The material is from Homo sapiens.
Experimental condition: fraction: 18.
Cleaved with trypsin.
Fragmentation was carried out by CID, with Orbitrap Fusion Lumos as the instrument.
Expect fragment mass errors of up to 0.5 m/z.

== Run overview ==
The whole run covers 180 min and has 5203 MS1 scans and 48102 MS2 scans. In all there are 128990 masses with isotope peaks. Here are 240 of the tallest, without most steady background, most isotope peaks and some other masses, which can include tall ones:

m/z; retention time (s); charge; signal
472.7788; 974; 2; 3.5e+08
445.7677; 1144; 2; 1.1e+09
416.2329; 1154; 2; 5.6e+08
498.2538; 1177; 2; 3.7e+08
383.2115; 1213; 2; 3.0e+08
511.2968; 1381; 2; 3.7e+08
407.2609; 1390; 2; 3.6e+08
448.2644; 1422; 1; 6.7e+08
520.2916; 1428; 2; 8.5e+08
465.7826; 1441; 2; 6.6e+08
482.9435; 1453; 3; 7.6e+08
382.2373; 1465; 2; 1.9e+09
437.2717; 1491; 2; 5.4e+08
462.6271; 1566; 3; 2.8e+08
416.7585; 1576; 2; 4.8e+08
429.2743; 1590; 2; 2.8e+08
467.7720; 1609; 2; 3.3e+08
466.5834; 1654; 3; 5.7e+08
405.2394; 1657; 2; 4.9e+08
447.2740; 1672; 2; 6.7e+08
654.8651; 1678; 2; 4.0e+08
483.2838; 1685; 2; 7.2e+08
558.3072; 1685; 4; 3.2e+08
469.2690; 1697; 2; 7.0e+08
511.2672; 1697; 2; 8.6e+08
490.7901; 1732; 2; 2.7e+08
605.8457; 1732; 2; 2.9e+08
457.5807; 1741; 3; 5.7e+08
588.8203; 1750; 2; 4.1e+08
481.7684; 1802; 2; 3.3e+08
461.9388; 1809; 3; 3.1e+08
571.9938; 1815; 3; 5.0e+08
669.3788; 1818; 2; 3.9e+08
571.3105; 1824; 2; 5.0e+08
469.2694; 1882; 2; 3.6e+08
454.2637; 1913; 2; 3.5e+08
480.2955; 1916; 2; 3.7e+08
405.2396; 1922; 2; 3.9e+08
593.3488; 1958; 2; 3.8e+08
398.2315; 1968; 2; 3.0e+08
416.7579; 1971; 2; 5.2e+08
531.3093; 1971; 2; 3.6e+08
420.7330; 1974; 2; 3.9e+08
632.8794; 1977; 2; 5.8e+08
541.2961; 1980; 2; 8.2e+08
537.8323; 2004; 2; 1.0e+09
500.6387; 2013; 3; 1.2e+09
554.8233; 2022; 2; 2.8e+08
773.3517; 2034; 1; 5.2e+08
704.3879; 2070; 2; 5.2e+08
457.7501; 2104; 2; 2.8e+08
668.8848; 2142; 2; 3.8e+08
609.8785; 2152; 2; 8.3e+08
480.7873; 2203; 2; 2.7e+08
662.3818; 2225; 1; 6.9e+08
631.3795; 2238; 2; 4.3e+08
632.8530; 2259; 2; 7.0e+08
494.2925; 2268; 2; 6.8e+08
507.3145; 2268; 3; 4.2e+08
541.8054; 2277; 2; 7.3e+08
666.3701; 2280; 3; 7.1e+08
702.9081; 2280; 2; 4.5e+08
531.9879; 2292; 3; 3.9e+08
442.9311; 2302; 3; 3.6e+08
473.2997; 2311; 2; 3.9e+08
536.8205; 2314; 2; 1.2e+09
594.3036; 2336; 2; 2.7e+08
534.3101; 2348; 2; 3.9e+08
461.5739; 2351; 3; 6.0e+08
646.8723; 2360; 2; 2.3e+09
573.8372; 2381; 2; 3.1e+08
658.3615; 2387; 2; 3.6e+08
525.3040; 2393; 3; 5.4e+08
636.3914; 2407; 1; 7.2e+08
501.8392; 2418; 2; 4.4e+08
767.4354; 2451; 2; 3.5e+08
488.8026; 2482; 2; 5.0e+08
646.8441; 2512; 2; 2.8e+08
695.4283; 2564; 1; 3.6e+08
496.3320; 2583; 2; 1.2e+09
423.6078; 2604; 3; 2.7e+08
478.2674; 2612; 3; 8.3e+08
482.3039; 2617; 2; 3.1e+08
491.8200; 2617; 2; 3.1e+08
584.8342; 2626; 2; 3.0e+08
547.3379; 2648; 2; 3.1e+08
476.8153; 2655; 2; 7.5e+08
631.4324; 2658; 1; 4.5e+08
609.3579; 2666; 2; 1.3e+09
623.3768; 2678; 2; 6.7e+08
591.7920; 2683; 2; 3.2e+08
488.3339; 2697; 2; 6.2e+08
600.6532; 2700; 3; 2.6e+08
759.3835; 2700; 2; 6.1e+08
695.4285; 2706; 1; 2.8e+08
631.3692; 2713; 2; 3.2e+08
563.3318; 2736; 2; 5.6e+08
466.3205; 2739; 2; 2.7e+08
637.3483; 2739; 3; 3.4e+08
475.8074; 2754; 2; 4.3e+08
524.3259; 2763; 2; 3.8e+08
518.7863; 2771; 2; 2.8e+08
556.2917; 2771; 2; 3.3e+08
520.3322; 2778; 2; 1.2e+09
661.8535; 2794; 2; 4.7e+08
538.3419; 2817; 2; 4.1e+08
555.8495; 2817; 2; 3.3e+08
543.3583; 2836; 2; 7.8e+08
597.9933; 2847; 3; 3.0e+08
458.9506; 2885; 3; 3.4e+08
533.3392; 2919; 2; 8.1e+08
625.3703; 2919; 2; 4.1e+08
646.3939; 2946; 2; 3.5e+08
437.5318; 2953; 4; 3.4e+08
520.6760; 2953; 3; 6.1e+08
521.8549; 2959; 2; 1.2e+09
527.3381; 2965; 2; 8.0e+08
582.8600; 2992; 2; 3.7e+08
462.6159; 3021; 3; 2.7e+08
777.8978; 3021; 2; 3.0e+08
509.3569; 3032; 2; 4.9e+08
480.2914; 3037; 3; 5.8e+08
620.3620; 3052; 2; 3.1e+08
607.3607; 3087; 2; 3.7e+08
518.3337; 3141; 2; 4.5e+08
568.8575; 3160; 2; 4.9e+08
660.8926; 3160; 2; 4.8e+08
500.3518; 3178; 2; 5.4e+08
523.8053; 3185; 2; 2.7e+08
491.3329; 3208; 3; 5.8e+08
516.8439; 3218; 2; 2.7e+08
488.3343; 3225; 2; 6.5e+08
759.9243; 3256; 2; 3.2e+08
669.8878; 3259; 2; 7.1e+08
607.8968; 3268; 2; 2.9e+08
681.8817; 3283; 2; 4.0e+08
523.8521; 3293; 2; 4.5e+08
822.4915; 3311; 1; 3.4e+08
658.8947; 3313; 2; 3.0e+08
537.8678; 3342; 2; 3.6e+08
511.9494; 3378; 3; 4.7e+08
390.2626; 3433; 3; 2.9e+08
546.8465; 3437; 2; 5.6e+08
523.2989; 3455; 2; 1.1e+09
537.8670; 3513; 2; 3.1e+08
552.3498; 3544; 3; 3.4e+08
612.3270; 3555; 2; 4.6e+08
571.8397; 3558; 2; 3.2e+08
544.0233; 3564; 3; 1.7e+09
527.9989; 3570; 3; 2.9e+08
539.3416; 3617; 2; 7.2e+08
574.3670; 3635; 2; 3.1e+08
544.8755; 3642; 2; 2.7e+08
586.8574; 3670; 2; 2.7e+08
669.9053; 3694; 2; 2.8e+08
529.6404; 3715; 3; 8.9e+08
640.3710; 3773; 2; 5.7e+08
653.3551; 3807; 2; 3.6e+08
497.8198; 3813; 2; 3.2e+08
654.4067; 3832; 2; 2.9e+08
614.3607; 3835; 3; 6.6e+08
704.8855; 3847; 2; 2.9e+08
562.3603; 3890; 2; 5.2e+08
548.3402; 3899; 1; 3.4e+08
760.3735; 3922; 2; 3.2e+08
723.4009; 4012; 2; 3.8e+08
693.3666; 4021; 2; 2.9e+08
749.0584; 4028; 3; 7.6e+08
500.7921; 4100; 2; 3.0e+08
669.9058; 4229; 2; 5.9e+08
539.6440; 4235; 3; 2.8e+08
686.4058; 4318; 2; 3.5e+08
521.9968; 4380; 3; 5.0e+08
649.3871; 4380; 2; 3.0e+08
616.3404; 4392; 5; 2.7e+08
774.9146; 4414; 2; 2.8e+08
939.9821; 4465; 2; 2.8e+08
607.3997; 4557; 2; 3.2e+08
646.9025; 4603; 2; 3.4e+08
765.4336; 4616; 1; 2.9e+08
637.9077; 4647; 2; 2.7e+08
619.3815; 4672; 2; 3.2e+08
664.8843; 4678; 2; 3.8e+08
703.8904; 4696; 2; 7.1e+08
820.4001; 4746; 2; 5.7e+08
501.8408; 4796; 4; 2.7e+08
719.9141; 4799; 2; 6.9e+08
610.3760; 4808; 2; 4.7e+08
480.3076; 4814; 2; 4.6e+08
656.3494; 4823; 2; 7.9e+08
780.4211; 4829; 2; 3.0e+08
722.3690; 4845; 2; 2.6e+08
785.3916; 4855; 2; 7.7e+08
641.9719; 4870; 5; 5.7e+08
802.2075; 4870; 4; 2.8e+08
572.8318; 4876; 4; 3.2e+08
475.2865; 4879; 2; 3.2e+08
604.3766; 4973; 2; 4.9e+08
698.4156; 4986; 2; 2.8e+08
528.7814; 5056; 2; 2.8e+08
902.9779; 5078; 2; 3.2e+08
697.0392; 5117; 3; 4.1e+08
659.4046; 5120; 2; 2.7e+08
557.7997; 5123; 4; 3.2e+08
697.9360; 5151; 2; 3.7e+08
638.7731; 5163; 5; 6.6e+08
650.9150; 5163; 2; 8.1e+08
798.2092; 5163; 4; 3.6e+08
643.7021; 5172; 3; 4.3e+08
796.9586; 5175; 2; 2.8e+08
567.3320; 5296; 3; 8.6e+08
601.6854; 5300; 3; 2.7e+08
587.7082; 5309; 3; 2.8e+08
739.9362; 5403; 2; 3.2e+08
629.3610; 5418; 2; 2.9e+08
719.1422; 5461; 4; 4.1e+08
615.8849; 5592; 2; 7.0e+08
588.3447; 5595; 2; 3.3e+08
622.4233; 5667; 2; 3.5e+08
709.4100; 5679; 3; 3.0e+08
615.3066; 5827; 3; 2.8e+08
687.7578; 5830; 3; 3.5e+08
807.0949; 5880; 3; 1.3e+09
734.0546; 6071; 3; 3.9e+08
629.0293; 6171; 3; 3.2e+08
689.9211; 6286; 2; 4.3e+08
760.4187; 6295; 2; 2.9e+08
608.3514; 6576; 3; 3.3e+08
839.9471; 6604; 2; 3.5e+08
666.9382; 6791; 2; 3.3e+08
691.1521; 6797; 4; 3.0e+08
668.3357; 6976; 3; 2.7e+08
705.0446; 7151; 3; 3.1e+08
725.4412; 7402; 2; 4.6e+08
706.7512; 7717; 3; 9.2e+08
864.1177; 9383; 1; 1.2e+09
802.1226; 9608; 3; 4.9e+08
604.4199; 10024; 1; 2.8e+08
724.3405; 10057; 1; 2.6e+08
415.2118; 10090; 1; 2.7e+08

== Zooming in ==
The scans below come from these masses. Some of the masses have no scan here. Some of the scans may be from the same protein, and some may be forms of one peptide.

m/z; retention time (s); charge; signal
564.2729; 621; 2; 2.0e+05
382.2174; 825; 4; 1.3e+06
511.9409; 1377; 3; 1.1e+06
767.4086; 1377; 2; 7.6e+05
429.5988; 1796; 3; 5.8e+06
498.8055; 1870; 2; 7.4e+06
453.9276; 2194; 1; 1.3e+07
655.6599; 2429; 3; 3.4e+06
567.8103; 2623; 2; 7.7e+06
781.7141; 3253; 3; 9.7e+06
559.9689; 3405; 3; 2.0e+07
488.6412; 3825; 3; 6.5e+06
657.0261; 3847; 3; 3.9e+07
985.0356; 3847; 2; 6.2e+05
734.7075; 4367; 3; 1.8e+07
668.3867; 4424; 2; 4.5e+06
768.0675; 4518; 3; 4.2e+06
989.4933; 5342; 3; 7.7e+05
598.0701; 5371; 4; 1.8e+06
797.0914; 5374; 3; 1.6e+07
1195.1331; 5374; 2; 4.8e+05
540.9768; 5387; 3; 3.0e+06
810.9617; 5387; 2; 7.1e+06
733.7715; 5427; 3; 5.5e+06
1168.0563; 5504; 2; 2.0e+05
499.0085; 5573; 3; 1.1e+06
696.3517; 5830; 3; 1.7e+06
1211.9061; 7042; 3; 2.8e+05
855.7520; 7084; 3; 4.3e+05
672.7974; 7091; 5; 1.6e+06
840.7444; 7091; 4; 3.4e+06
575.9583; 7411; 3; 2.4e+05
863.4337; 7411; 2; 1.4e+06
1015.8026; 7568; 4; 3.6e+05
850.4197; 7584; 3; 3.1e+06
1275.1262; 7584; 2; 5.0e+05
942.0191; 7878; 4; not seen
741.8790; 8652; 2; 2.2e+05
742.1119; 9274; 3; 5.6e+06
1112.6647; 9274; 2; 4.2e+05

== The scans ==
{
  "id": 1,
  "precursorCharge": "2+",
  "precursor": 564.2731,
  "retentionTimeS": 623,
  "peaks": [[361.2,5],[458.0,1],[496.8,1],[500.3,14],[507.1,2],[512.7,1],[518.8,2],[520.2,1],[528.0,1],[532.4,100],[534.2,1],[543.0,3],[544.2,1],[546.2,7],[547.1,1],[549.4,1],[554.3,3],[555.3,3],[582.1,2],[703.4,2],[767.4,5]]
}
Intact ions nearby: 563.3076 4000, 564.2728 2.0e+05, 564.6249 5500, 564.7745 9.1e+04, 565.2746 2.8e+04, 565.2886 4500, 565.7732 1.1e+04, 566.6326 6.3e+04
Peptide call: [TMT6plex]-QM[Oxidation]M[Oxidation]DVSR [low, 60%]; something unlisted [low, 40%]
Fragment matches: y3 at 361.2, b4 at 767.4

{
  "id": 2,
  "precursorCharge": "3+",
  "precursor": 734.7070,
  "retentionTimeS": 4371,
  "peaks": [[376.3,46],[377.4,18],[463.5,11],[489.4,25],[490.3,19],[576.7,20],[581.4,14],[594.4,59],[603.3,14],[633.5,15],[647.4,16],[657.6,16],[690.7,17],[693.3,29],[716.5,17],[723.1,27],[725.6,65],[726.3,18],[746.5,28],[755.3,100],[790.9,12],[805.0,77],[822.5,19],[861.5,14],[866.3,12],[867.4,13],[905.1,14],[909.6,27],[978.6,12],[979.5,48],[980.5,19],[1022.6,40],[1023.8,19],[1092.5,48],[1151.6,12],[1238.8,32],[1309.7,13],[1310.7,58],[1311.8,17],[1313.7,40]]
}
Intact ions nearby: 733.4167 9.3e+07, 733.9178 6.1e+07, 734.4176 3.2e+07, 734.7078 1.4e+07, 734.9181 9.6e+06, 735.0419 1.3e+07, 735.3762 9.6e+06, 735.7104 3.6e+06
Peptide call: [TMT6plex]-GREDESYNISEVMSK[TMT6plex] [high, 99%]
Fragment matches: y1 at 376.3, y3 at 594.4, b9++ at 647.4, b10++ at 690.7, y4 at 693.3, b11-H2O++ at 746.5, b11++ at 755.3, b12++ at 805.0, y5 at 822.5, b13-H2O++ at 861.5, b14-H2O++ at 905.1, y6 at 909.6, y7 at 1022.6, y7 iso1 at 1023.8

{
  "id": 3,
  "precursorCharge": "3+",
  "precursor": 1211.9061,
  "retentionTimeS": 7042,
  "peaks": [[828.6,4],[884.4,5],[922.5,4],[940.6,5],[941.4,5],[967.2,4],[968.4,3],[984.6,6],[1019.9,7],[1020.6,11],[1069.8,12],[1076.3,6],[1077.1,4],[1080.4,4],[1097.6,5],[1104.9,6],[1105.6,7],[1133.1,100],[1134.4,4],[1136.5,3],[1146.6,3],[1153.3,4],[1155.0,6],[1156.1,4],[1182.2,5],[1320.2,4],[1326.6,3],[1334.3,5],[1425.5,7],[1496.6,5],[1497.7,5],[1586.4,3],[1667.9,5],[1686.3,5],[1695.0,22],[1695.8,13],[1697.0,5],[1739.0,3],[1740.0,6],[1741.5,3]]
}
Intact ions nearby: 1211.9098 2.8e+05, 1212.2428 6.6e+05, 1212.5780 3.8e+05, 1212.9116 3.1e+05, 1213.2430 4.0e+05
Peptide call: [TMT6plex]-AYC[Carbamidomethyl]GFLRPGVSSENLSAVATGNWGC[Carbamidomethyl]GAFGGDAR [fairly high, 90%]
Fragment matches: b14++ at 884.4, b6 at 941.4, y10 at 967.2, y10 iso1 at 968.4, b16++ at 984.6, b17++ at 1019.9, b18++ at 1069.8, b7-NH3 at 1080.4, b7 at 1097.6, y11-NH3 at 1136.5, y11 at 1153.3, b23++ at 1334.3, y14 at 1425.5, y15 at 1496.6, b31++ at 1695.0

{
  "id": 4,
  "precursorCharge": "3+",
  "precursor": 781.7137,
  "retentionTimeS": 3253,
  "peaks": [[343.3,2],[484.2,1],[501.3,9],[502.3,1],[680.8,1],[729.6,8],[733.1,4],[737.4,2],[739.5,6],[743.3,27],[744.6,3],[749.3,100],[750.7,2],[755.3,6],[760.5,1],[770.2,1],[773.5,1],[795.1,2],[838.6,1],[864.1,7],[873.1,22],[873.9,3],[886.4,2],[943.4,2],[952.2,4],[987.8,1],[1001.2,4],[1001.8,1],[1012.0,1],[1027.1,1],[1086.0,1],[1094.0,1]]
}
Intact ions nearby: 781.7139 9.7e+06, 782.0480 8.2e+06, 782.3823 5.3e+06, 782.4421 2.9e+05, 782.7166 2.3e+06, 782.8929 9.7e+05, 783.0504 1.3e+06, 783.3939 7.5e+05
Peptide call: [TMT6plex]-GGGGGGGGGGGGGRGGGGFHSGGNRGR via the M+1 peak [low, 60%]; [TMT6plex]-ILSHDAC[Carbamidomethyl]YFSRTSNNDIT [very low, 10%]; something unlisted [very low, 30%]
The fragments do not clearly separate these candidates.
Fragment matches (top candidate): b9 or y16++ at 743.3, b21++ at 864.1

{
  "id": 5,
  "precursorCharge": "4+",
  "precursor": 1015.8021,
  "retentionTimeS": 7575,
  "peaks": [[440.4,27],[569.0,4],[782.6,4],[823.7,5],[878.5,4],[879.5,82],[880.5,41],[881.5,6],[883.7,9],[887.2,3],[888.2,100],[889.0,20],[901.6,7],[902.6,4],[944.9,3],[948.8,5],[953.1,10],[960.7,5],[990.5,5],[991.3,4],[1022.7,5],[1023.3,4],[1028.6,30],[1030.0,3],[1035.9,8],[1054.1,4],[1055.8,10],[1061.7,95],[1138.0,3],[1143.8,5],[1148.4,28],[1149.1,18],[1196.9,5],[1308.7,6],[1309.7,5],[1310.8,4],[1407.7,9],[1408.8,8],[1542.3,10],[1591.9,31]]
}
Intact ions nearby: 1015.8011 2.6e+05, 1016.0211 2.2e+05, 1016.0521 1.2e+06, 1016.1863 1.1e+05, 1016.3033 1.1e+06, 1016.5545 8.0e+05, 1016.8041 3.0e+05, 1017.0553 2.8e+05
Peptide call: [TMT6plex]-LGSDFGSSRPAASLAQPPTPQPPPVNGILVPN[Deamidated]GFSK[TMT6plex] [medium, 65%]; [TMT6plex]-LGSDFGSSRPAASLAQPPTPQPPPVN[Deamidated]GILVPNGFSK[TMT6plex] [very low, 10%]; something unlisted [very low, 25%]
Too few site-determining ions to place the modification firmly.
Fragment matches (top candidate): y6++ at 440.4, b9++ at 569.0, y5 at 782.6, y6 at 879.5, y6 iso1 at 880.5, y15++ at 883.7, b16++ at 888.2, b19++ at 1035.9, y20++ at 1143.8, b21++ at 1148.4, b22++ at 1196.9, b29++ at 1542.3

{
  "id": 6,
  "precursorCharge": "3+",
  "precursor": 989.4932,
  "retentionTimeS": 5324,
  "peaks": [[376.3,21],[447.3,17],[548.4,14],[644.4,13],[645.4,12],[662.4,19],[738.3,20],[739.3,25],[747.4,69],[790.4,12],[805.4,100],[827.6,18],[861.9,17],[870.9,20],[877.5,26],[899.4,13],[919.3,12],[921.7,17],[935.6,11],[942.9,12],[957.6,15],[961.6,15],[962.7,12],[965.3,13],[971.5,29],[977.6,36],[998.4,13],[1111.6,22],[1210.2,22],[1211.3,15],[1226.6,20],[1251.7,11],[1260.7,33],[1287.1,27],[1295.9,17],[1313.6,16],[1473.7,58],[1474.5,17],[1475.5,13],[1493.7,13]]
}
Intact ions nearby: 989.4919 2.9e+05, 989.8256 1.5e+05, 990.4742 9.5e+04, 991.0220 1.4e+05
Peptide call: [TMT6plex]-PIDALSGDLDSC[Carbamidomethyl]PSTTETSQNTAK[TMT6plex] [high, 99%]
Fragment matches: y1 at 376.3, y2 at 447.3, y3 at 548.4, y4-H2O at 644.4, y4 at 662.4, y12-H2O++ at 738.3, b5 at 739.3, y12++ at 747.4, y5 at 790.4, y13++ at 827.6, y14-H2O++ at 861.9, y14++ or b15-H2O++ at 870.9, y6 at 877.5, b16-H2O++ at 921.7, y7-NH3 at 961.6, b8 at 998.4, b9 at 1111.6, b21++ at 1210.2, b10 at 1226.6, b22-H2O++ at 1251.7, b22++ at 1260.7, b23-H2O++ at 1287.1, b11 at 1313.6, b12 at 1473.7, b12 iso1 at 1474.5, y12 at 1493.7

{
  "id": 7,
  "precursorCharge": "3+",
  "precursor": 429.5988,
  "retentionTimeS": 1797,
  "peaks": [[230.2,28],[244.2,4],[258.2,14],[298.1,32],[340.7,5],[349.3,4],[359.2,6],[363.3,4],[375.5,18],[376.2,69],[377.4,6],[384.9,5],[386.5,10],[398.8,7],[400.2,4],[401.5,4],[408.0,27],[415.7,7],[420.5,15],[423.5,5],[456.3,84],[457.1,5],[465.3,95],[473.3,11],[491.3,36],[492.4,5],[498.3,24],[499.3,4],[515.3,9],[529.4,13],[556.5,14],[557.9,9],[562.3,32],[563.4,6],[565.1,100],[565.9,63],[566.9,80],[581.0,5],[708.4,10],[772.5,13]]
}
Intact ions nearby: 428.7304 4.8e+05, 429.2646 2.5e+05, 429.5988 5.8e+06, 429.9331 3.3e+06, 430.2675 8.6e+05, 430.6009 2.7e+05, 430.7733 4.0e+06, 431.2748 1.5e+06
Peptide call: [TMT6plex]-ERPLADK[TMT6plex] [high, 99%]
Fragment matches: b2++ at 258.2, b4++ at 363.3, y1 at 376.2, y1 iso1 at 377.4, b5++ at 398.8, b6++ at 456.3, y6++ at 465.3, y2-H2O at 473.3, y2 at 491.3, y2 iso1 at 492.4, b2-NH3 at 498.3, b2-NH3 iso1 at 499.3, b2 at 515.3, y3 at 562.3, y3 iso1 at 563.4, b4-NH3 at 708.4, y5 at 772.5

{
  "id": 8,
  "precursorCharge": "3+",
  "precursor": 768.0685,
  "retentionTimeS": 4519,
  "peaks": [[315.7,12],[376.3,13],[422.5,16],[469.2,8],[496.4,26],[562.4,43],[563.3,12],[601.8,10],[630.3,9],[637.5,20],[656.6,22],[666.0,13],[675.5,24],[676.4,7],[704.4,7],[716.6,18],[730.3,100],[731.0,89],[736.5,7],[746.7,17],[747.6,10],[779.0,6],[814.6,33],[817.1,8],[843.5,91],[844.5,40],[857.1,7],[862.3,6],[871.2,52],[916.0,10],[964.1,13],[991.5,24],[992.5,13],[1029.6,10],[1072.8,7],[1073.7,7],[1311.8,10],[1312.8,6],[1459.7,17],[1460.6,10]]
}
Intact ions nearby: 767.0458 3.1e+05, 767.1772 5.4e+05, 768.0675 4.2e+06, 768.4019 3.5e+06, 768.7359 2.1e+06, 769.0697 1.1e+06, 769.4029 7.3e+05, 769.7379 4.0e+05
Peptide call: [TMT6plex]-REDMTEPGGAGEPALWK[TMT6plex] [high, 99%]
Fragment matches: b3++ at 315.7, y1 at 376.3, y5++ at 422.5, b6++ at 496.4, y2 at 562.4, y2 iso1 at 563.3, b9++ at 601.8, b3 at 630.3, b10++ at 637.5, y11++ at 656.6, b11++ at 666.0, y3 at 675.5, y3 iso1 at 676.4, b12++ at 730.3, y4 at 746.7, y4 iso1 at 747.6, b13++ at 779.0, b14++ at 814.6, y5 at 843.5, y5 iso1 at 844.5, b5 at 862.3, b15++ at 871.2, b16++ at 964.1, b6 at 991.5, b6 iso1 at 992.5, y7 at 1029.6, y11 at 1311.8, y11 iso1 at 1312.8, b12 at 1459.7, b12 iso1 at 1460.6

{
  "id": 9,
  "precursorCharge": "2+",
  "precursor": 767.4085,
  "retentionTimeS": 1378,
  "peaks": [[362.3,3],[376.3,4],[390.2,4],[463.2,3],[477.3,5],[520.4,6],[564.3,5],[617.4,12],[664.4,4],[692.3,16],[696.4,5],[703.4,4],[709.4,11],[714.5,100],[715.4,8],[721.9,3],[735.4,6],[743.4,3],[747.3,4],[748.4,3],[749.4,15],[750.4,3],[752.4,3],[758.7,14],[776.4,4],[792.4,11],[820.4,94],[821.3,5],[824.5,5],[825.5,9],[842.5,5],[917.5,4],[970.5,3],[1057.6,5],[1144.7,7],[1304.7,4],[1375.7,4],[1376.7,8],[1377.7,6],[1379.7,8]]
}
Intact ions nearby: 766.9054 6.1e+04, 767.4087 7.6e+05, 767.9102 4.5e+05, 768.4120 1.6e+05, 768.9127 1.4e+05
Peptide call: [TMT6plex]-C[Carbamidomethyl]SSQQPPGSK[TMT6plex] [high, 99%]
Fragment matches: a1 at 362.3, y1 at 376.3, b1 at 390.2, y2 at 463.2, b2 at 477.3, y3 at 520.4, b3 at 564.3, y4 at 617.4, a4 at 664.4, b4 at 692.3, y5-H2O at 696.4, y5 at 714.5, y5 iso1 at 715.4, parent-H2O++ at 758.7, a5 at 792.4, b5 at 820.4, b5 iso1 at 821.3, y6-H2O at 824.5, y6-NH3 at 825.5, y6 at 842.5, b6 at 917.5, y7 at 970.5, y8 at 1057.6, y9 at 1144.7

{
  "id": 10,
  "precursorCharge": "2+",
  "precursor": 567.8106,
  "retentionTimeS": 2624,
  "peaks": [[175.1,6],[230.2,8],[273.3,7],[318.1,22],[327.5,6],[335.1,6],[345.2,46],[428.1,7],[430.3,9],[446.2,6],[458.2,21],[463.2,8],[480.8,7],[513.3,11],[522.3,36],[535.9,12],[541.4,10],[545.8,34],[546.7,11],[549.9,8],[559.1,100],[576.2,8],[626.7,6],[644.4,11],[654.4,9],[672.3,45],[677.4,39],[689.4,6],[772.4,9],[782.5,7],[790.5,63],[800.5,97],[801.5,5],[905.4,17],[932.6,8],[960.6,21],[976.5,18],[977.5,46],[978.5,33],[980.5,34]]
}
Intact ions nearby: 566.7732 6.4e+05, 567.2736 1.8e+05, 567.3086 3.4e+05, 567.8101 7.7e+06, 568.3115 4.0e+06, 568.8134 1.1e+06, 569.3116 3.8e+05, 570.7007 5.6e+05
Peptide call: [TMT6plex]-DITLQC[Carbamidomethyl]R [high, 99%]
Fragment matches: y1 at 175.1, y2-NH3 at 318.1, y2 at 335.1, b1 at 345.2, a2 at 430.3, y3-NH3 at 446.2, b2 at 458.2, y3 at 463.2, b3-H2O at 541.4, parent-H2O++ at 559.1, y4 at 576.2, a4 at 644.4, b4-H2O at 654.4, b4 at 672.3, y5 at 677.4, y6-H2O at 772.4, b5-H2O at 782.5, y6 at 790.5, b5 at 800.5, b5 iso1 at 801.5, b6 at 960.6

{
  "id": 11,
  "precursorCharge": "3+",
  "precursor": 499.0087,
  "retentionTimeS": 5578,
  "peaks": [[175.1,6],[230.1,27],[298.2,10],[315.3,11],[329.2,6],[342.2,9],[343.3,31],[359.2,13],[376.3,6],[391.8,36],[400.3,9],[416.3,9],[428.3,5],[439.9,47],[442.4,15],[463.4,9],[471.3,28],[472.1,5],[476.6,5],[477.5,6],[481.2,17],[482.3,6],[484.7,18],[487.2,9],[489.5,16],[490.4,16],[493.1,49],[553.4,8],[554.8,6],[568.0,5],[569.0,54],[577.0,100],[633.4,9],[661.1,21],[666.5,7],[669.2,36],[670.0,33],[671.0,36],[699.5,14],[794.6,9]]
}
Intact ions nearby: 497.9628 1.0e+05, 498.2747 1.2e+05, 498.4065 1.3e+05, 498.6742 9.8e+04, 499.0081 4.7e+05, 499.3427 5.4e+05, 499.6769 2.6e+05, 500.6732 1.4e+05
Peptide call: [TMT6plex]-LPILIK[TMT6plex]PSR [high, 98%]
Fragment matches: y1 at 175.1, a1 or y6+++ at 315.3, y3-NH3 at 342.2, b1 at 343.3, y3 at 359.2, parent-H2O+++ at 493.1, b3 at 553.4, y8-H2O++ at 568.0, b6++ at 569.0, y8++ at 577.0, b8++ at 661.1, b4 at 666.5, y4-NH3 at 699.5

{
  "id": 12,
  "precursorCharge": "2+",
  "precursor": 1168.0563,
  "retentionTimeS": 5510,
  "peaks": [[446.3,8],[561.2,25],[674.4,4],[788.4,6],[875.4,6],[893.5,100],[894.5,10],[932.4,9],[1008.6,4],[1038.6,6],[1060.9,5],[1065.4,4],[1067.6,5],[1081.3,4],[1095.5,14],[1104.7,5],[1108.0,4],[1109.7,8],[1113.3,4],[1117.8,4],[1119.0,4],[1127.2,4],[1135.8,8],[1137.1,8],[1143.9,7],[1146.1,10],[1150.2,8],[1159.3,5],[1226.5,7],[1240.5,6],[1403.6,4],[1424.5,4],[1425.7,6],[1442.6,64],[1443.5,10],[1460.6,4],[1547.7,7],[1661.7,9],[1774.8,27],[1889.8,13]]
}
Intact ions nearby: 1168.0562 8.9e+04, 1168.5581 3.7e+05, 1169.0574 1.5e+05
Peptide call: [TMT6plex]-TDDINSGYMTDGGLNLYTR [high, 99%]
Fragment matches: b2 at 446.3, b3 at 561.2, b4 at 674.4, b5 at 788.4, y8 at 893.5, y8 iso1 at 894.5, b7 at 932.4, y9 at 1008.6, a8 at 1067.6, b8 at 1095.5, b9 at 1226.5, y11 at 1240.5, y12 at 1403.6, b11-H2O at 1424.5, b11-NH3 at 1425.7, b11 at 1442.6, b11 iso1 at 1443.5, y13 at 1460.6, y14 at 1547.7, y15 at 1661.7, y16 at 1774.8, y17 at 1889.8

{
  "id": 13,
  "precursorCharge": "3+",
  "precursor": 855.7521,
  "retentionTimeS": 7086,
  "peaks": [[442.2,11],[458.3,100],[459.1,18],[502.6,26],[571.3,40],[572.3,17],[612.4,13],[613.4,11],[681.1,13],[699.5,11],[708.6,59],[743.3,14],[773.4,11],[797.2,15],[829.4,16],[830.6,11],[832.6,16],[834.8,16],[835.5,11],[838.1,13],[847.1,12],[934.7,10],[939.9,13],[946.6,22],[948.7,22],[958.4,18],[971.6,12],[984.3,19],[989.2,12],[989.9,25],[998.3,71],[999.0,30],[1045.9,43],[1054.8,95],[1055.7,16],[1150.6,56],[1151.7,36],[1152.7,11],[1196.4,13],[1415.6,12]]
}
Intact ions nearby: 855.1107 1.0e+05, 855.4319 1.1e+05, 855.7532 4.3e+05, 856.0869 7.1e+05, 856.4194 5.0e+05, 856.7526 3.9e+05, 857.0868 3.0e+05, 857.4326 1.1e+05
Peptide call: [TMT6plex]-IVGIGYNGM[Oxidation]PNGC[Carbamidomethyl]SDDVLPWR [fairly high, 90%]
Fragment matches: y3 at 458.3, y3 iso1 at 459.1, y4 at 571.3, y4 iso1 at 572.3, b4 at 612.4, y12-H2O++ at 699.5, y12++ at 708.6, b6 at 832.6, b7 at 946.6, b16++ or y16++ at 948.7, b17-H2O++ at 989.2, b17++ at 998.3, b18++ at 1054.8, b9 at 1150.6, b9 iso1 at 1151.7, b20++ at 1196.4, y12 at 1415.6

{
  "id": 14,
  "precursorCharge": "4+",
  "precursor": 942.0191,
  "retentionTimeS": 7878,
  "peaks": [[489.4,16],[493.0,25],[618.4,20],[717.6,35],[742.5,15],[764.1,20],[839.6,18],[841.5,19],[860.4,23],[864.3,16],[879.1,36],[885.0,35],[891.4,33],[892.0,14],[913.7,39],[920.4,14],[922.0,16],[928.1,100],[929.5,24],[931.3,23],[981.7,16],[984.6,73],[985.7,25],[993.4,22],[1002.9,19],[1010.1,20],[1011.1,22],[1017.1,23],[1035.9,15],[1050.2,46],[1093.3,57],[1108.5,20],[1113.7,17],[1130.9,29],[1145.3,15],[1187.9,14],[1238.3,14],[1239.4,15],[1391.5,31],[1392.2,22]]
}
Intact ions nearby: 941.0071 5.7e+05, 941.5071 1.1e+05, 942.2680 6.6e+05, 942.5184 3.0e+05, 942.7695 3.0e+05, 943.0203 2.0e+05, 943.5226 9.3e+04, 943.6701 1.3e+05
Peptide call: unknown

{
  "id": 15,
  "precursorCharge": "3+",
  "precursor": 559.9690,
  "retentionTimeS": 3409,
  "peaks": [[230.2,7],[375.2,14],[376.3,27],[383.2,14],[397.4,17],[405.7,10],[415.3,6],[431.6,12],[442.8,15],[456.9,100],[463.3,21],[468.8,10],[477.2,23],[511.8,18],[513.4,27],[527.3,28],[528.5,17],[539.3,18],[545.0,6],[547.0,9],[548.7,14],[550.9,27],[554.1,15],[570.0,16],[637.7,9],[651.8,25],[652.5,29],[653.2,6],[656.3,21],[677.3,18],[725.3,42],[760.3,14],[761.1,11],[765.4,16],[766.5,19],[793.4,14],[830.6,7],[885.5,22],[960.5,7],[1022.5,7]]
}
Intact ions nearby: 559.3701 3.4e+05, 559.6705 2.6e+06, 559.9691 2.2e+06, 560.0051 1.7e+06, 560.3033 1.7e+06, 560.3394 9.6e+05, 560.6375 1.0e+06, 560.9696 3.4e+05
Peptide call: [TMT6plex]-NALQHC[Carbamidomethyl]YWK[TMT6plex] [high, 98%]
Fragment matches: y1 at 376.3, b5++ or b2-H2O at 397.4, b2 at 415.3, b6++ at 477.2, y5++ at 511.8, parent-H2O+++ at 554.1, b8++ at 651.8, b4 at 656.3, y3 at 725.3, b5 at 793.4, y4 at 885.5, y5 at 1022.5

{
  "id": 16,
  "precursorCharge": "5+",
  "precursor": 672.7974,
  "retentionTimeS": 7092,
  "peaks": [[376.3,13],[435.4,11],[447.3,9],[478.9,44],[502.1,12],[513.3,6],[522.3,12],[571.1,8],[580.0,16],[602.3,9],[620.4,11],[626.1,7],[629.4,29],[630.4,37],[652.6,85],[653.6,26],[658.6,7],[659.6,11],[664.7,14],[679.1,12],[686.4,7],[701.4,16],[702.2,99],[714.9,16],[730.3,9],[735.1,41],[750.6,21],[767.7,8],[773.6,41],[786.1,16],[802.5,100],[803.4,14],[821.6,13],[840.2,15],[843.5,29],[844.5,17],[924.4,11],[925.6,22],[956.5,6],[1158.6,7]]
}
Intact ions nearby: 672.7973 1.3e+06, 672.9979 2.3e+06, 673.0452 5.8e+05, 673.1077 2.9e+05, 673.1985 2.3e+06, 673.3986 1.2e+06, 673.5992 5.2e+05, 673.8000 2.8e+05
Peptide call: [TMT6plex]-AQDEGLLSDVVPFK[TMT6plex]VPGK[TMT6plex]DTVTK[TMT6plex] [fairly high, 90%]
Fragment matches: y1 at 376.3, b7++ at 478.9, b9++ at 580.0, b10++ at 629.4, y8++ at 652.6, b11++ at 679.1, y13+++ or y9++ at 702.2, b5 at 730.3, y14+++ at 735.1, y15+++ at 773.6, y16+++ at 802.5, y17+++ at 840.2, b6 at 843.5, b6 iso1 at 844.5, b7 at 956.5, b9 at 1158.6

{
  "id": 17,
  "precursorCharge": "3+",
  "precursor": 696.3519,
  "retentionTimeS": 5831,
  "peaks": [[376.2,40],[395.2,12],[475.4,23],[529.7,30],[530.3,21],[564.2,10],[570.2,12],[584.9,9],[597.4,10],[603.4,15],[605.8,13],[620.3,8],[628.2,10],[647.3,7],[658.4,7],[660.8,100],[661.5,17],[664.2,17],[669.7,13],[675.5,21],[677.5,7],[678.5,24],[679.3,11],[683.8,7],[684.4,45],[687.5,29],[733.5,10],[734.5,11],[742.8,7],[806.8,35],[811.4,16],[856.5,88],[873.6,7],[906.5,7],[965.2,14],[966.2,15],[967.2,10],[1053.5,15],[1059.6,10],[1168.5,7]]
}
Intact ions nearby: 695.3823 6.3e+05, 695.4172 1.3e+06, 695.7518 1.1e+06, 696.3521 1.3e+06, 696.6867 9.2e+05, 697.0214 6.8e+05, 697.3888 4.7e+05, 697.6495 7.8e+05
Peptide call: [TMT6plex]-C[Carbamidomethyl]C[Carbamidomethyl]LGWDFSTQQVK[TMT6plex] [high, 99%]
Fragment matches: y1 at 376.2, y2 at 475.4, b7++ at 584.9, y3 at 603.4, b8++ at 628.2, b9-H2O++ at 669.7, y9-H2O++ at 675.5, y9++ at 684.4, b10++ at 742.8, b11++ at 806.8, b12++ at 856.5, b5 at 906.5, b7 at 1168.5

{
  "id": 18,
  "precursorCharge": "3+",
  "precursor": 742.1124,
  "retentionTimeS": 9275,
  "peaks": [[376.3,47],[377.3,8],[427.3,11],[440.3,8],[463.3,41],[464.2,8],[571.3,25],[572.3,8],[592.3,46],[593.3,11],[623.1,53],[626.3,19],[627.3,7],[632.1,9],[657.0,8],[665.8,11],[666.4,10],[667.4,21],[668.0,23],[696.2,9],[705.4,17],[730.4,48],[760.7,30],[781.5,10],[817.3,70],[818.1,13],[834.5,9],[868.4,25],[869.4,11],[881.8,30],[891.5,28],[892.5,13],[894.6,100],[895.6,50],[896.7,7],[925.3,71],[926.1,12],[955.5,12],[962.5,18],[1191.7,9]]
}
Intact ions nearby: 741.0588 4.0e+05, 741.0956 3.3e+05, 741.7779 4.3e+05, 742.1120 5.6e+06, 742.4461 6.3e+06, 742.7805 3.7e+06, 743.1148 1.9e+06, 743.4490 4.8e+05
Peptide call: [TMT6plex]-DLLPLLPGTIAGEIESK[TMT6plex] [high, 99%]
Fragment matches: y1 at 376.3, y1 iso1 at 377.3, b2-H2O at 440.3, y2 at 463.3, y2 iso1 at 464.2, b3 at 571.3, b3 iso1 at 572.3, y3 at 592.3, y3 iso1 at 593.3, b10-H2O++ at 623.1, b10++ at 632.1, y11-H2O++ at 657.0, y11++ at 665.8, b11++ at 667.4, b12++ at 696.2, y4 at 705.4, b13++ at 760.7, b5 at 781.5, b14++ at 817.3, y5 at 834.5, b15++ at 881.8, y6 at 891.5, y6 iso1 at 892.5, b6 at 894.6, b6 iso1 at 895.6, b16++ at 925.3, y7 at 962.5

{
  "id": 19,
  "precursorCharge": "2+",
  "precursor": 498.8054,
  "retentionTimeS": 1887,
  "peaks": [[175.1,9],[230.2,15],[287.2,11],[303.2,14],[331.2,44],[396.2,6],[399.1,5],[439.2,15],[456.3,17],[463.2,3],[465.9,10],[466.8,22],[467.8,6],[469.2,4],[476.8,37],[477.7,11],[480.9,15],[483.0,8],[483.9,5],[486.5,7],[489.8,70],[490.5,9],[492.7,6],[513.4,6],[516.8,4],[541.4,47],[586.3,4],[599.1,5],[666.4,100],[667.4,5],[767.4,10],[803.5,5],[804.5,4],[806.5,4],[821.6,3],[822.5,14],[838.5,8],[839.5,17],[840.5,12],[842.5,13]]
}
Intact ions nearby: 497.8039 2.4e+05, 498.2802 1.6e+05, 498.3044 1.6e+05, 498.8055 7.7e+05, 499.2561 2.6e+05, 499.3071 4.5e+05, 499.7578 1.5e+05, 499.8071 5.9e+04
Peptide call: [TMT6plex]-TPIPPSR [medium, 75%]; something unlisted [very low, 25%]
Fragment matches: y1 at 175.1, a1 at 303.2, b1 at 331.2, y4-NH3 at 439.2, y4 at 456.3, parent-H2O++ at 489.8, a3 at 513.4, b3 at 541.4, y6 at 666.4, y6 iso1 at 667.4, b6 at 822.5

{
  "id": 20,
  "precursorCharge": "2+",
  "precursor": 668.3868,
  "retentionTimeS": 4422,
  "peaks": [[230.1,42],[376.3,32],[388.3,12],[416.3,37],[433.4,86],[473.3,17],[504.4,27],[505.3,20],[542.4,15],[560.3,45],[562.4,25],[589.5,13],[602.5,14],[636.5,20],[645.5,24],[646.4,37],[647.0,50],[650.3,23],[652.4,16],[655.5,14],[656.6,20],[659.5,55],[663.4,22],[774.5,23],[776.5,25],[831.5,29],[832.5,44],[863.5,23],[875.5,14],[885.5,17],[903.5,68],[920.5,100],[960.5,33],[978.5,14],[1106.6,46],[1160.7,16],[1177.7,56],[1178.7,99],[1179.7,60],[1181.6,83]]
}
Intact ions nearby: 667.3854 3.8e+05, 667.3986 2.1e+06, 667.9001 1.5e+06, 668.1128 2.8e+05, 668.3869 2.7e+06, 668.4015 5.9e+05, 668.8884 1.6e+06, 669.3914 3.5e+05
Peptide call: [TMT6plex]-WGSLTEGK[TMT6plex] [high, 99%]
Fragment matches: y1 at 376.3, a1 at 388.3, b1 at 416.3, y2 at 433.4, b2 at 473.3, b3-H2O at 542.4, b3 at 560.3, y3 at 562.4, b4-H2O at 655.5, parent-H2O++ at 659.5, y4 at 663.4, b5 at 774.5, y5 at 776.5, y6 at 863.5, a6 at 875.5, b6-H2O at 885.5, b6 at 903.5, y7 at 920.5, b7 at 960.5

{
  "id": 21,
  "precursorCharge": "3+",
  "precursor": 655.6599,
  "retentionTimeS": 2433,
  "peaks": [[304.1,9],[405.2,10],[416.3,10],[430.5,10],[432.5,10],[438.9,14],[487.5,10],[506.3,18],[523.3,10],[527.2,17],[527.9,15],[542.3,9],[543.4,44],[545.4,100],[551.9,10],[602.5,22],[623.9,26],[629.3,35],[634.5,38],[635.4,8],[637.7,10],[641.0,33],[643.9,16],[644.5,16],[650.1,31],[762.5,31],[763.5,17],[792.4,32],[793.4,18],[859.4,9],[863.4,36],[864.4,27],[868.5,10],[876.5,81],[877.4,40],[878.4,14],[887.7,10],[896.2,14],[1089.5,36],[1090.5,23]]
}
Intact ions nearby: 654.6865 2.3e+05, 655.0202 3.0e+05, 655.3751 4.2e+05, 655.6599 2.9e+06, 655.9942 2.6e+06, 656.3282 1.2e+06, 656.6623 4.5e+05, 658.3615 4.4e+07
Peptide call: [TMT6plex]-IYQQNPEAYSHTER [high, 99%]
Fragment matches: y2 at 304.1, y3 at 405.2, y7++ at 432.5, b2 at 506.3, y4 at 542.3, y9++ at 545.4, b7++ at 551.9, y10++ at 602.5, y5 at 629.3, b3 at 634.5, b3 iso1 at 635.4, parent-H2O+++ at 650.1, b4 at 762.5, b4 iso1 at 763.5, y6 at 792.4, y6 iso1 at 793.4, b5-NH3 at 859.4, y7 at 863.4, b5 at 876.5, b5 iso1 at 877.4, b13++ at 896.2, y9 at 1089.5, y9 iso1 at 1090.5

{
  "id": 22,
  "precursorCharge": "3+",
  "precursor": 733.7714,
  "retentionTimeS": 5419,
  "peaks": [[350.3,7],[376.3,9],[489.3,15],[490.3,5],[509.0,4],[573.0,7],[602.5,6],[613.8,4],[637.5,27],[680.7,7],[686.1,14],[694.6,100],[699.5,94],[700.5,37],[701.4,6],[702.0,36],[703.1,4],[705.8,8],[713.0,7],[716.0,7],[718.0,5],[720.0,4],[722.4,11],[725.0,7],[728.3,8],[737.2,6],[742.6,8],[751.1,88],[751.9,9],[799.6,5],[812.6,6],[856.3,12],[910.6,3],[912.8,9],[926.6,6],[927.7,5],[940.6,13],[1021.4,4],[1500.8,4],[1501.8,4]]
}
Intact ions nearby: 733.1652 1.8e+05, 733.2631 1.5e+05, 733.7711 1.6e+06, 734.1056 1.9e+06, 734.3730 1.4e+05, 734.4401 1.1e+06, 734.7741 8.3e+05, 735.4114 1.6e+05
Peptide call: [TMT6plex]-RAVFQANQENLPILK[TMT6plex] [high, 99%]
Fragment matches: y4++ at 350.3, y1 at 376.3, y2 at 489.3, y2 iso1 at 490.3, b7++ at 509.0, b8++ at 573.0, y3 at 602.5, b9++ at 637.5, b10++ at 694.6, y4 at 699.5, y4 iso1 at 700.5, b11++ at 751.1, b12++ at 799.6, y5 at 812.6, b13++ at 856.3, b14++ at 912.8, y6 at 926.6, y6 iso1 at 927.7, b11 at 1500.8, b11 iso1 at 1501.8

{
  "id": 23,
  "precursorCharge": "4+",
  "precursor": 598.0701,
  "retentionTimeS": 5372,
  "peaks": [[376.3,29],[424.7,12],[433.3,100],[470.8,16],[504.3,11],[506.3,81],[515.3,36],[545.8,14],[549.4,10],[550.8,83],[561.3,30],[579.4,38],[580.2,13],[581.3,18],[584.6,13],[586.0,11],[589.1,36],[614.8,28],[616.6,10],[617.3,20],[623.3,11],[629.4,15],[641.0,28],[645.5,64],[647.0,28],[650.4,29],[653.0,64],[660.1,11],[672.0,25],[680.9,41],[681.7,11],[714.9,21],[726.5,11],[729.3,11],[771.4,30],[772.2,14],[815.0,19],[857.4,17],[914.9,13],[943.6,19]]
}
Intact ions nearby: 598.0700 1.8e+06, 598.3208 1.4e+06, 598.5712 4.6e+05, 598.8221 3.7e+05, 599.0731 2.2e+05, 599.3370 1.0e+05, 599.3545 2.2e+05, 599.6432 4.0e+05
Peptide call: [TMT6plex]-GPADSLSTAAGAAELSAEGAGK[TMT6plex] [high, 99%]
Fragment matches: y1 at 376.3, y7++ at 424.7, y2 at 433.3, y3 at 504.3, y9++ at 545.8, y4 at 561.3, b11++ at 579.4, y10++ at 581.3, b12++ at 614.8, y11++ at 617.3, y12++ at 645.5, b13++ at 650.4, y13++ at 680.9, b14++ at 714.9, b15++ at 771.4, b16++ at 815.0, b7 at 857.4, b18++ at 914.9, b19++ or y8-H2O at 943.6

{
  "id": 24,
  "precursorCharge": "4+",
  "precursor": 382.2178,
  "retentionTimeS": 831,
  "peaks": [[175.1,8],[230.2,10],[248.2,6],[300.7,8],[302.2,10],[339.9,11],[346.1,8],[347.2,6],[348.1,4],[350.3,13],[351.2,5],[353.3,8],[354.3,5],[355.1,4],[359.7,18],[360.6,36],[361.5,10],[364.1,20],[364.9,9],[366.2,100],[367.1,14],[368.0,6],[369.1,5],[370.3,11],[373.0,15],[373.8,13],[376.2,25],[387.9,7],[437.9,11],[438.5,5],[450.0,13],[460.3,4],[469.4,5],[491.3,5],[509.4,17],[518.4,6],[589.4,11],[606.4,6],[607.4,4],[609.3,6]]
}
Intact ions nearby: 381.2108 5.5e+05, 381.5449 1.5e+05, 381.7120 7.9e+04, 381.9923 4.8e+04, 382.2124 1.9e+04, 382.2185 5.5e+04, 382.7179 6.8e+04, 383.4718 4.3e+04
Peptide call: [TMT6plex]-HAAPGK[TMT6plex]DTDR [fairly high, 95%]
Fragment matches: y1 at 175.1, b3-H2O at 491.3, y7++ or b3 at 509.4, b4 at 606.4

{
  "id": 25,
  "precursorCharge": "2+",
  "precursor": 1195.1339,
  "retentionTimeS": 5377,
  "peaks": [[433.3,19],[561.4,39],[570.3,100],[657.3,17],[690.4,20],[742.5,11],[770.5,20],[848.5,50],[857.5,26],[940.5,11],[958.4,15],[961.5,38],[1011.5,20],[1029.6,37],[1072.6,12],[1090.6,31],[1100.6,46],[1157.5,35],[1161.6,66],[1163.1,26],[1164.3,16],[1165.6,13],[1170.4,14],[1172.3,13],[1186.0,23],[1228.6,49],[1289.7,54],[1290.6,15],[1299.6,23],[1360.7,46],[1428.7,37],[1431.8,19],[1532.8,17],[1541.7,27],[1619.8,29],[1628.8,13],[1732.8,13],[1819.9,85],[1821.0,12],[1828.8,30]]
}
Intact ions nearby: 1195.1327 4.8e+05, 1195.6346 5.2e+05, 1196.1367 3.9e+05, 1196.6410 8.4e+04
Same neutral mass as scan 23, in a different charge state and at about the same time. The peaks in common include that scan's b7, y2 and y4.
Peptide call: [TMT6plex]-GPADSLSTAAGAAELSAEGAGK[TMT6plex] [high, 99%]
Fragment matches: y2 at 433.3, y4 at 561.4, b4 at 570.3, b5 at 657.3, y5 at 690.4, a6 at 742.5, b6 at 770.5, y7 at 848.5, b7 at 857.5, b8-H2O at 940.5, b8 at 958.4, y8 at 961.5, b9-H2O at 1011.5, b9 at 1029.6, a10 or y9-H2O at 1072.6, y9 at 1090.6, b10 at 1100.6, b11 at 1157.5, y10 at 1161.6, parent-H2O++ at 1186.0, b12 at 1228.6, y12 at 1289.7, y12 iso1 at 1290.6, b13 at 1299.6, y13 at 1360.7, b14 at 1428.7, y14 at 1431.8, y15 at 1532.8, b15 at 1541.7, y16 at 1619.8, b16 at 1628.8, y17 at 1732.8, y18 at 1819.9, y18 iso1 at 1821.0, b18 at 1828.8

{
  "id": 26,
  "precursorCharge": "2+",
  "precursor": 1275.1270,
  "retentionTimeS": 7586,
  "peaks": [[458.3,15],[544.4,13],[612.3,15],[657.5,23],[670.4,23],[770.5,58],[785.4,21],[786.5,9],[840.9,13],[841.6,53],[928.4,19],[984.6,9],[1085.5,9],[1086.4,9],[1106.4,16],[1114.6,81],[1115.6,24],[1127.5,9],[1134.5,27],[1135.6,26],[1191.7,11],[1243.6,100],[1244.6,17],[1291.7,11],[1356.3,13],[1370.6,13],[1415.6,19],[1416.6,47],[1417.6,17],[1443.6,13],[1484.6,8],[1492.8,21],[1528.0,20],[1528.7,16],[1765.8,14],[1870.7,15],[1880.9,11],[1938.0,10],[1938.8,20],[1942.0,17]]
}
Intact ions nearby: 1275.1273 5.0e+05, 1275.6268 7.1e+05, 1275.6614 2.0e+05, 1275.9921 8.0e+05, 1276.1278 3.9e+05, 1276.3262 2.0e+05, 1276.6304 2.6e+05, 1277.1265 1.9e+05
Relative to scan 13, the neutral mass is about 16.00 Da lighter. Recurring here: that scan's b4, y3 and y12. Moved by the same mass: that scan's b9 to 1134.5.
Peptide call: [TMT6plex]-IVGIGYNGMPNGC[Carbamidomethyl]SDDVLPWR [fairly high, 90%]
Fragment matches: y3 at 458.3, b4 at 612.3, y5 at 670.4, y6 at 785.4, y6 iso1 at 786.5, b9 at 1134.5, y12 at 1415.6, y13-H2O at 1528.7, y16 at 1880.9

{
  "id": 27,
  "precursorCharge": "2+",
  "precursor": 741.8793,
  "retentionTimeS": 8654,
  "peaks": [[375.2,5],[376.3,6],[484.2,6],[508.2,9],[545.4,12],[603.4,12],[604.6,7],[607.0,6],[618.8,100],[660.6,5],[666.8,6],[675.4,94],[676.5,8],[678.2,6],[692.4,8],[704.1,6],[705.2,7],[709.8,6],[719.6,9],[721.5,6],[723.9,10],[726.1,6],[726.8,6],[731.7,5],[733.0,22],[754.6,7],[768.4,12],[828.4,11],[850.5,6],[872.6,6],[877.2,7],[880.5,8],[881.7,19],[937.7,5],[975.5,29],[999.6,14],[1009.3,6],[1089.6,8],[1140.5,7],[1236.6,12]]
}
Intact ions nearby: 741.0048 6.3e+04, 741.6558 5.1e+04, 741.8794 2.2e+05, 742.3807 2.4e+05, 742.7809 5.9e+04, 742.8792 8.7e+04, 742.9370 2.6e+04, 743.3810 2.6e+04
Peptide call: [TMT6plex]-IMEGPAFNFLD [high, 99%]
Fragment matches: y3-H2O at 376.3, y4 at 508.2, b3 at 603.4, parent-H2O++ at 733.0, b6 at 828.4, y8 at 880.5, b7 at 975.5, y9 at 1009.3, b8 at 1089.6, y10 at 1140.5, b9 at 1236.6

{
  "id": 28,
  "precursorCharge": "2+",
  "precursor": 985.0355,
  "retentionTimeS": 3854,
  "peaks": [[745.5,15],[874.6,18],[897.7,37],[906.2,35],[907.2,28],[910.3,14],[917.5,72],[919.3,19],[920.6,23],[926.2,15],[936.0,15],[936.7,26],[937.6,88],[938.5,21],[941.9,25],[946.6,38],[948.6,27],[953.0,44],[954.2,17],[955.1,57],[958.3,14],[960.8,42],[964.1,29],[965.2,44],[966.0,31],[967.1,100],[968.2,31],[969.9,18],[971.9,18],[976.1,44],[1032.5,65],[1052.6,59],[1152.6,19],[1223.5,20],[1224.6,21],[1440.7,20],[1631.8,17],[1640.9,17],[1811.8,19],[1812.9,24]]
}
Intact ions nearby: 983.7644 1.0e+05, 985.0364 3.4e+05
Peptide call: [TMT6plex]-VSISEGDDK[TMT6plex]IEYR [high, 99%]
Fragment matches: b5 at 745.5, b7 at 917.5, y5-NH3 at 920.6, y5 at 937.6, y5 iso1 at 938.5, parent-H2O++ at 976.1, b8 at 1032.5, y6 at 1052.6, y8 at 1224.6, y10 at 1440.7, b11 at 1631.8, y12 at 1640.9

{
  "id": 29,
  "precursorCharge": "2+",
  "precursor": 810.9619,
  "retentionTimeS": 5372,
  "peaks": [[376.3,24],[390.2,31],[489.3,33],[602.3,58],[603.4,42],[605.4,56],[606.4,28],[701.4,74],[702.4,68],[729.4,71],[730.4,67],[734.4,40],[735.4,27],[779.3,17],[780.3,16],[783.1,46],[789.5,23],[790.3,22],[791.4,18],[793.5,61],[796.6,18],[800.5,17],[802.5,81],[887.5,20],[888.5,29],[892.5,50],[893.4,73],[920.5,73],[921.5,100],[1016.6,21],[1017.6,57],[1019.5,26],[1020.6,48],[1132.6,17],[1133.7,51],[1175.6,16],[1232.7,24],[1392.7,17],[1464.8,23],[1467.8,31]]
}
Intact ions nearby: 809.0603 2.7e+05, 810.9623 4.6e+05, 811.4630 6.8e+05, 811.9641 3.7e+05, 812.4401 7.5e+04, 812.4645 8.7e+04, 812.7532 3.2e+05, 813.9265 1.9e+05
Peptide call: [TMT6plex]-C[Carbamidomethyl]VLVWEGTAK[TMT6plex] [high, 99%]
Fragment matches: y1 at 376.3, b1 at 390.2, b2 at 489.3, b3 at 602.3, y4 at 605.4, y4 iso1 at 606.4, b4 at 701.4, y5 at 734.4, b5 at 887.5, y6 at 920.5, b6 at 1016.6, y7 at 1019.5, y8 at 1132.6

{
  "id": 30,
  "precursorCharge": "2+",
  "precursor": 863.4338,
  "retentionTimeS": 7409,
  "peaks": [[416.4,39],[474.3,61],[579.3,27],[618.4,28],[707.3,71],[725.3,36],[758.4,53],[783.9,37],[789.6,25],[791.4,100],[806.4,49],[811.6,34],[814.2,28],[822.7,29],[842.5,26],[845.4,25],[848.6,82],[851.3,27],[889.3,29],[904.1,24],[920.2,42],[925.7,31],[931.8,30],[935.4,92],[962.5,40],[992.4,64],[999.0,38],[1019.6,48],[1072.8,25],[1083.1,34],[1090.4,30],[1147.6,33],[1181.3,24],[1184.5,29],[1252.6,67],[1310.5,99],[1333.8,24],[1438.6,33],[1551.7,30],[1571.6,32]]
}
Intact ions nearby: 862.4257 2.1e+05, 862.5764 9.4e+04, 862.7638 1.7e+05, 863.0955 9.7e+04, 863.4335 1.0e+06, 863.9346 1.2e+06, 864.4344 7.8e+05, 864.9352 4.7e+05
Peptide call: [TMT6plex]-WYQVEGMEWLR [high, 99%]
Fragment matches: b1 at 416.4, y3 at 474.3, b2 at 579.3, b3 at 707.3, b4-NH3 at 789.6, y6 at 791.4, b4 at 806.4, y7 at 920.2, b5 at 935.4, b6 at 992.4, y8 at 1019.6, y9 at 1147.6, b8 at 1252.6, y10 at 1310.5, b9 at 1438.6, b10 at 1551.7

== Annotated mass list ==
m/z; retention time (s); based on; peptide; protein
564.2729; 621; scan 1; [TMT6plex]-QM[Oxidation]M[Oxidation]DVSR (uncertain); MIA3, if the peptide is right
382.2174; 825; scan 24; [TMT6plex]-HAAPGK[TMT6plex]DTDR; TRIO
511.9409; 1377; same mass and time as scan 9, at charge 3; [TMT6plex]-C[Carbamidomethyl]SSQQPPGSK[TMT6plex]; CDK5RAP2
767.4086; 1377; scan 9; [TMT6plex]-C[Carbamidomethyl]SSQQPPGSK[TMT6plex]; CDK5RAP2
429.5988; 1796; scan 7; [TMT6plex]-ERPLADK[TMT6plex]; MIA3
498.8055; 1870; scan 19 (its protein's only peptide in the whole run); [TMT6plex]-TPIPPSR (uncertain); NELFA, if the peptide is right (rests on one peptide)
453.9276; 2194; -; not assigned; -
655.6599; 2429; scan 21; [TMT6plex]-IYQQNPEAYSHTER; XYLB
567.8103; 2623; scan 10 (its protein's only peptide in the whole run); [TMT6plex]-DITLQC[Carbamidomethyl]R; IGSF1 (rests on one peptide)
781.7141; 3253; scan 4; [TMT6plex]-GGGGGGGGGGGGGRGGGGFHSGGNRGR via the M+1 peak (uncertain); FBL, if the peptide is right
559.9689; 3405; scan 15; [TMT6plex]-NALQHC[Carbamidomethyl]YWK[TMT6plex]; HELLS
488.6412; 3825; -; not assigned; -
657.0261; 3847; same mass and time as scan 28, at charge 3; [TMT6plex]-VSISEGDDK[TMT6plex]IEYR; FBL
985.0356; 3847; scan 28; [TMT6plex]-VSISEGDDK[TMT6plex]IEYR; FBL
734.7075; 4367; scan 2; [TMT6plex]-GREDESYNISEVMSK[TMT6plex]; HELLS
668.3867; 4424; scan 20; [TMT6plex]-WGSLTEGK[TMT6plex]; TRIO
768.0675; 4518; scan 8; [TMT6plex]-REDMTEPGGAGEPALWK[TMT6plex]; TDRKH
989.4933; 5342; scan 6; [TMT6plex]-PIDALSGDLDSC[Carbamidomethyl]PSTTETSQNTAK[TMT6plex]; CAST (or a close relative)
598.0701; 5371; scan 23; [TMT6plex]-GPADSLSTAAGAAELSAEGAGK[TMT6plex]; IRF2BP2
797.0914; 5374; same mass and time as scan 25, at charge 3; [TMT6plex]-GPADSLSTAAGAAELSAEGAGK[TMT6plex]; IRF2BP2
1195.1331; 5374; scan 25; [TMT6plex]-GPADSLSTAAGAAELSAEGAGK[TMT6plex]; IRF2BP2
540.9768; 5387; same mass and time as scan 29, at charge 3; [TMT6plex]-C[Carbamidomethyl]VLVWEGTAK[TMT6plex]; PRPF3
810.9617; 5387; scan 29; [TMT6plex]-C[Carbamidomethyl]VLVWEGTAK[TMT6plex]; PRPF3
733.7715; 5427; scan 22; [TMT6plex]-RAVFQANQENLPILK[TMT6plex]; ATP1A1
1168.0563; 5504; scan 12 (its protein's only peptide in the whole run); [TMT6plex]-TDDINSGYMTDGGLNLYTR; NAV3 (rests on one peptide)
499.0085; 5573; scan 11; [TMT6plex]-LPILIK[TMT6plex]PSR; CDK5RAP2
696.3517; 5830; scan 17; [TMT6plex]-C[Carbamidomethyl]C[Carbamidomethyl]LGWDFSTQQVK[TMT6plex]; XYLB
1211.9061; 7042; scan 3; [TMT6plex]-AYC[Carbamidomethyl]GFLRPGVSSENLSAVATGNWGC[Carbamidomethyl]GAFGGDAR; PARG
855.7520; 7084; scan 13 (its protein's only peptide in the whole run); [TMT6plex]-IVGIGYNGM[Oxidation]PNGC[Carbamidomethyl]SDDVLPWR; DCTD (rests on one peptide)
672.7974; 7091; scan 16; [TMT6plex]-AQDEGLLSDVVPFK[TMT6plex]VPGK[TMT6plex]DTVTK[TMT6plex]; HADHB
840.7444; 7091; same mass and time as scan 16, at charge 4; [TMT6plex]-AQDEGLLSDVVPFK[TMT6plex]VPGK[TMT6plex]DTVTK[TMT6plex]; HADHB
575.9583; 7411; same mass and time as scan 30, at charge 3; [TMT6plex]-WYQVEGMEWLR; HELLS
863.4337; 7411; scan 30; [TMT6plex]-WYQVEGMEWLR; HELLS
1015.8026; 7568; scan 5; [TMT6plex]-LGSDFGSSRPAASLAQPPTPQPPPVNGILVPN[Deamidated]GFSK[TMT6plex] (uncertain); IRF2BP2, if the peptide is right
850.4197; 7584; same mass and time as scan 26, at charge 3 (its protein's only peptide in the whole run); [TMT6plex]-IVGIGYNGMPNGC[Carbamidomethyl]SDDVLPWR; DCTD (rests on one peptide)
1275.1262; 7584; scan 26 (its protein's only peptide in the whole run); [TMT6plex]-IVGIGYNGMPNGC[Carbamidomethyl]SDDVLPWR; DCTD (rests on one peptide)
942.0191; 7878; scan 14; not assigned; -
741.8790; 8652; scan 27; [TMT6plex]-IMEGPAFNFLD; PDHB
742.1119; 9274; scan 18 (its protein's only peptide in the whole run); [TMT6plex]-DLLPLLPGTIAGEIESK[TMT6plex]; ITGB8 (rests on one peptide)
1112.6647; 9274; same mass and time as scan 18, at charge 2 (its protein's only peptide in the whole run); [TMT6plex]-DLLPLLPGTIAGEIESK[TMT6plex]; ITGB8 (rests on one peptide)

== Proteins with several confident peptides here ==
- Scans 2, 15 and 30: 3 peptides of Lymphoid-specific helicase (HELLS, Q9NRZ9). These scans cover residues 130-144, 225-235 and 341-349 of its 838 residues.
- Scans 9 and 11: 2 peptides of CDK5 regulatory subunit-associated protein 2 (CDK5RAP2, Q96SN8). These scans cover residues 528-537 and 938-946 of its 1893 residues.
- Scans 17 and 21: 2 peptides of Xylulose kinase (XYLB, O75191). These scans cover residues 9-21 and 179-192 of its 536 residues.
- Scans 20 and 24: 2 peptides of Triple functional domain protein (TRIO, O75962). These scans cover residues 2516-2525 and 2884-2891 of its 3097 residues.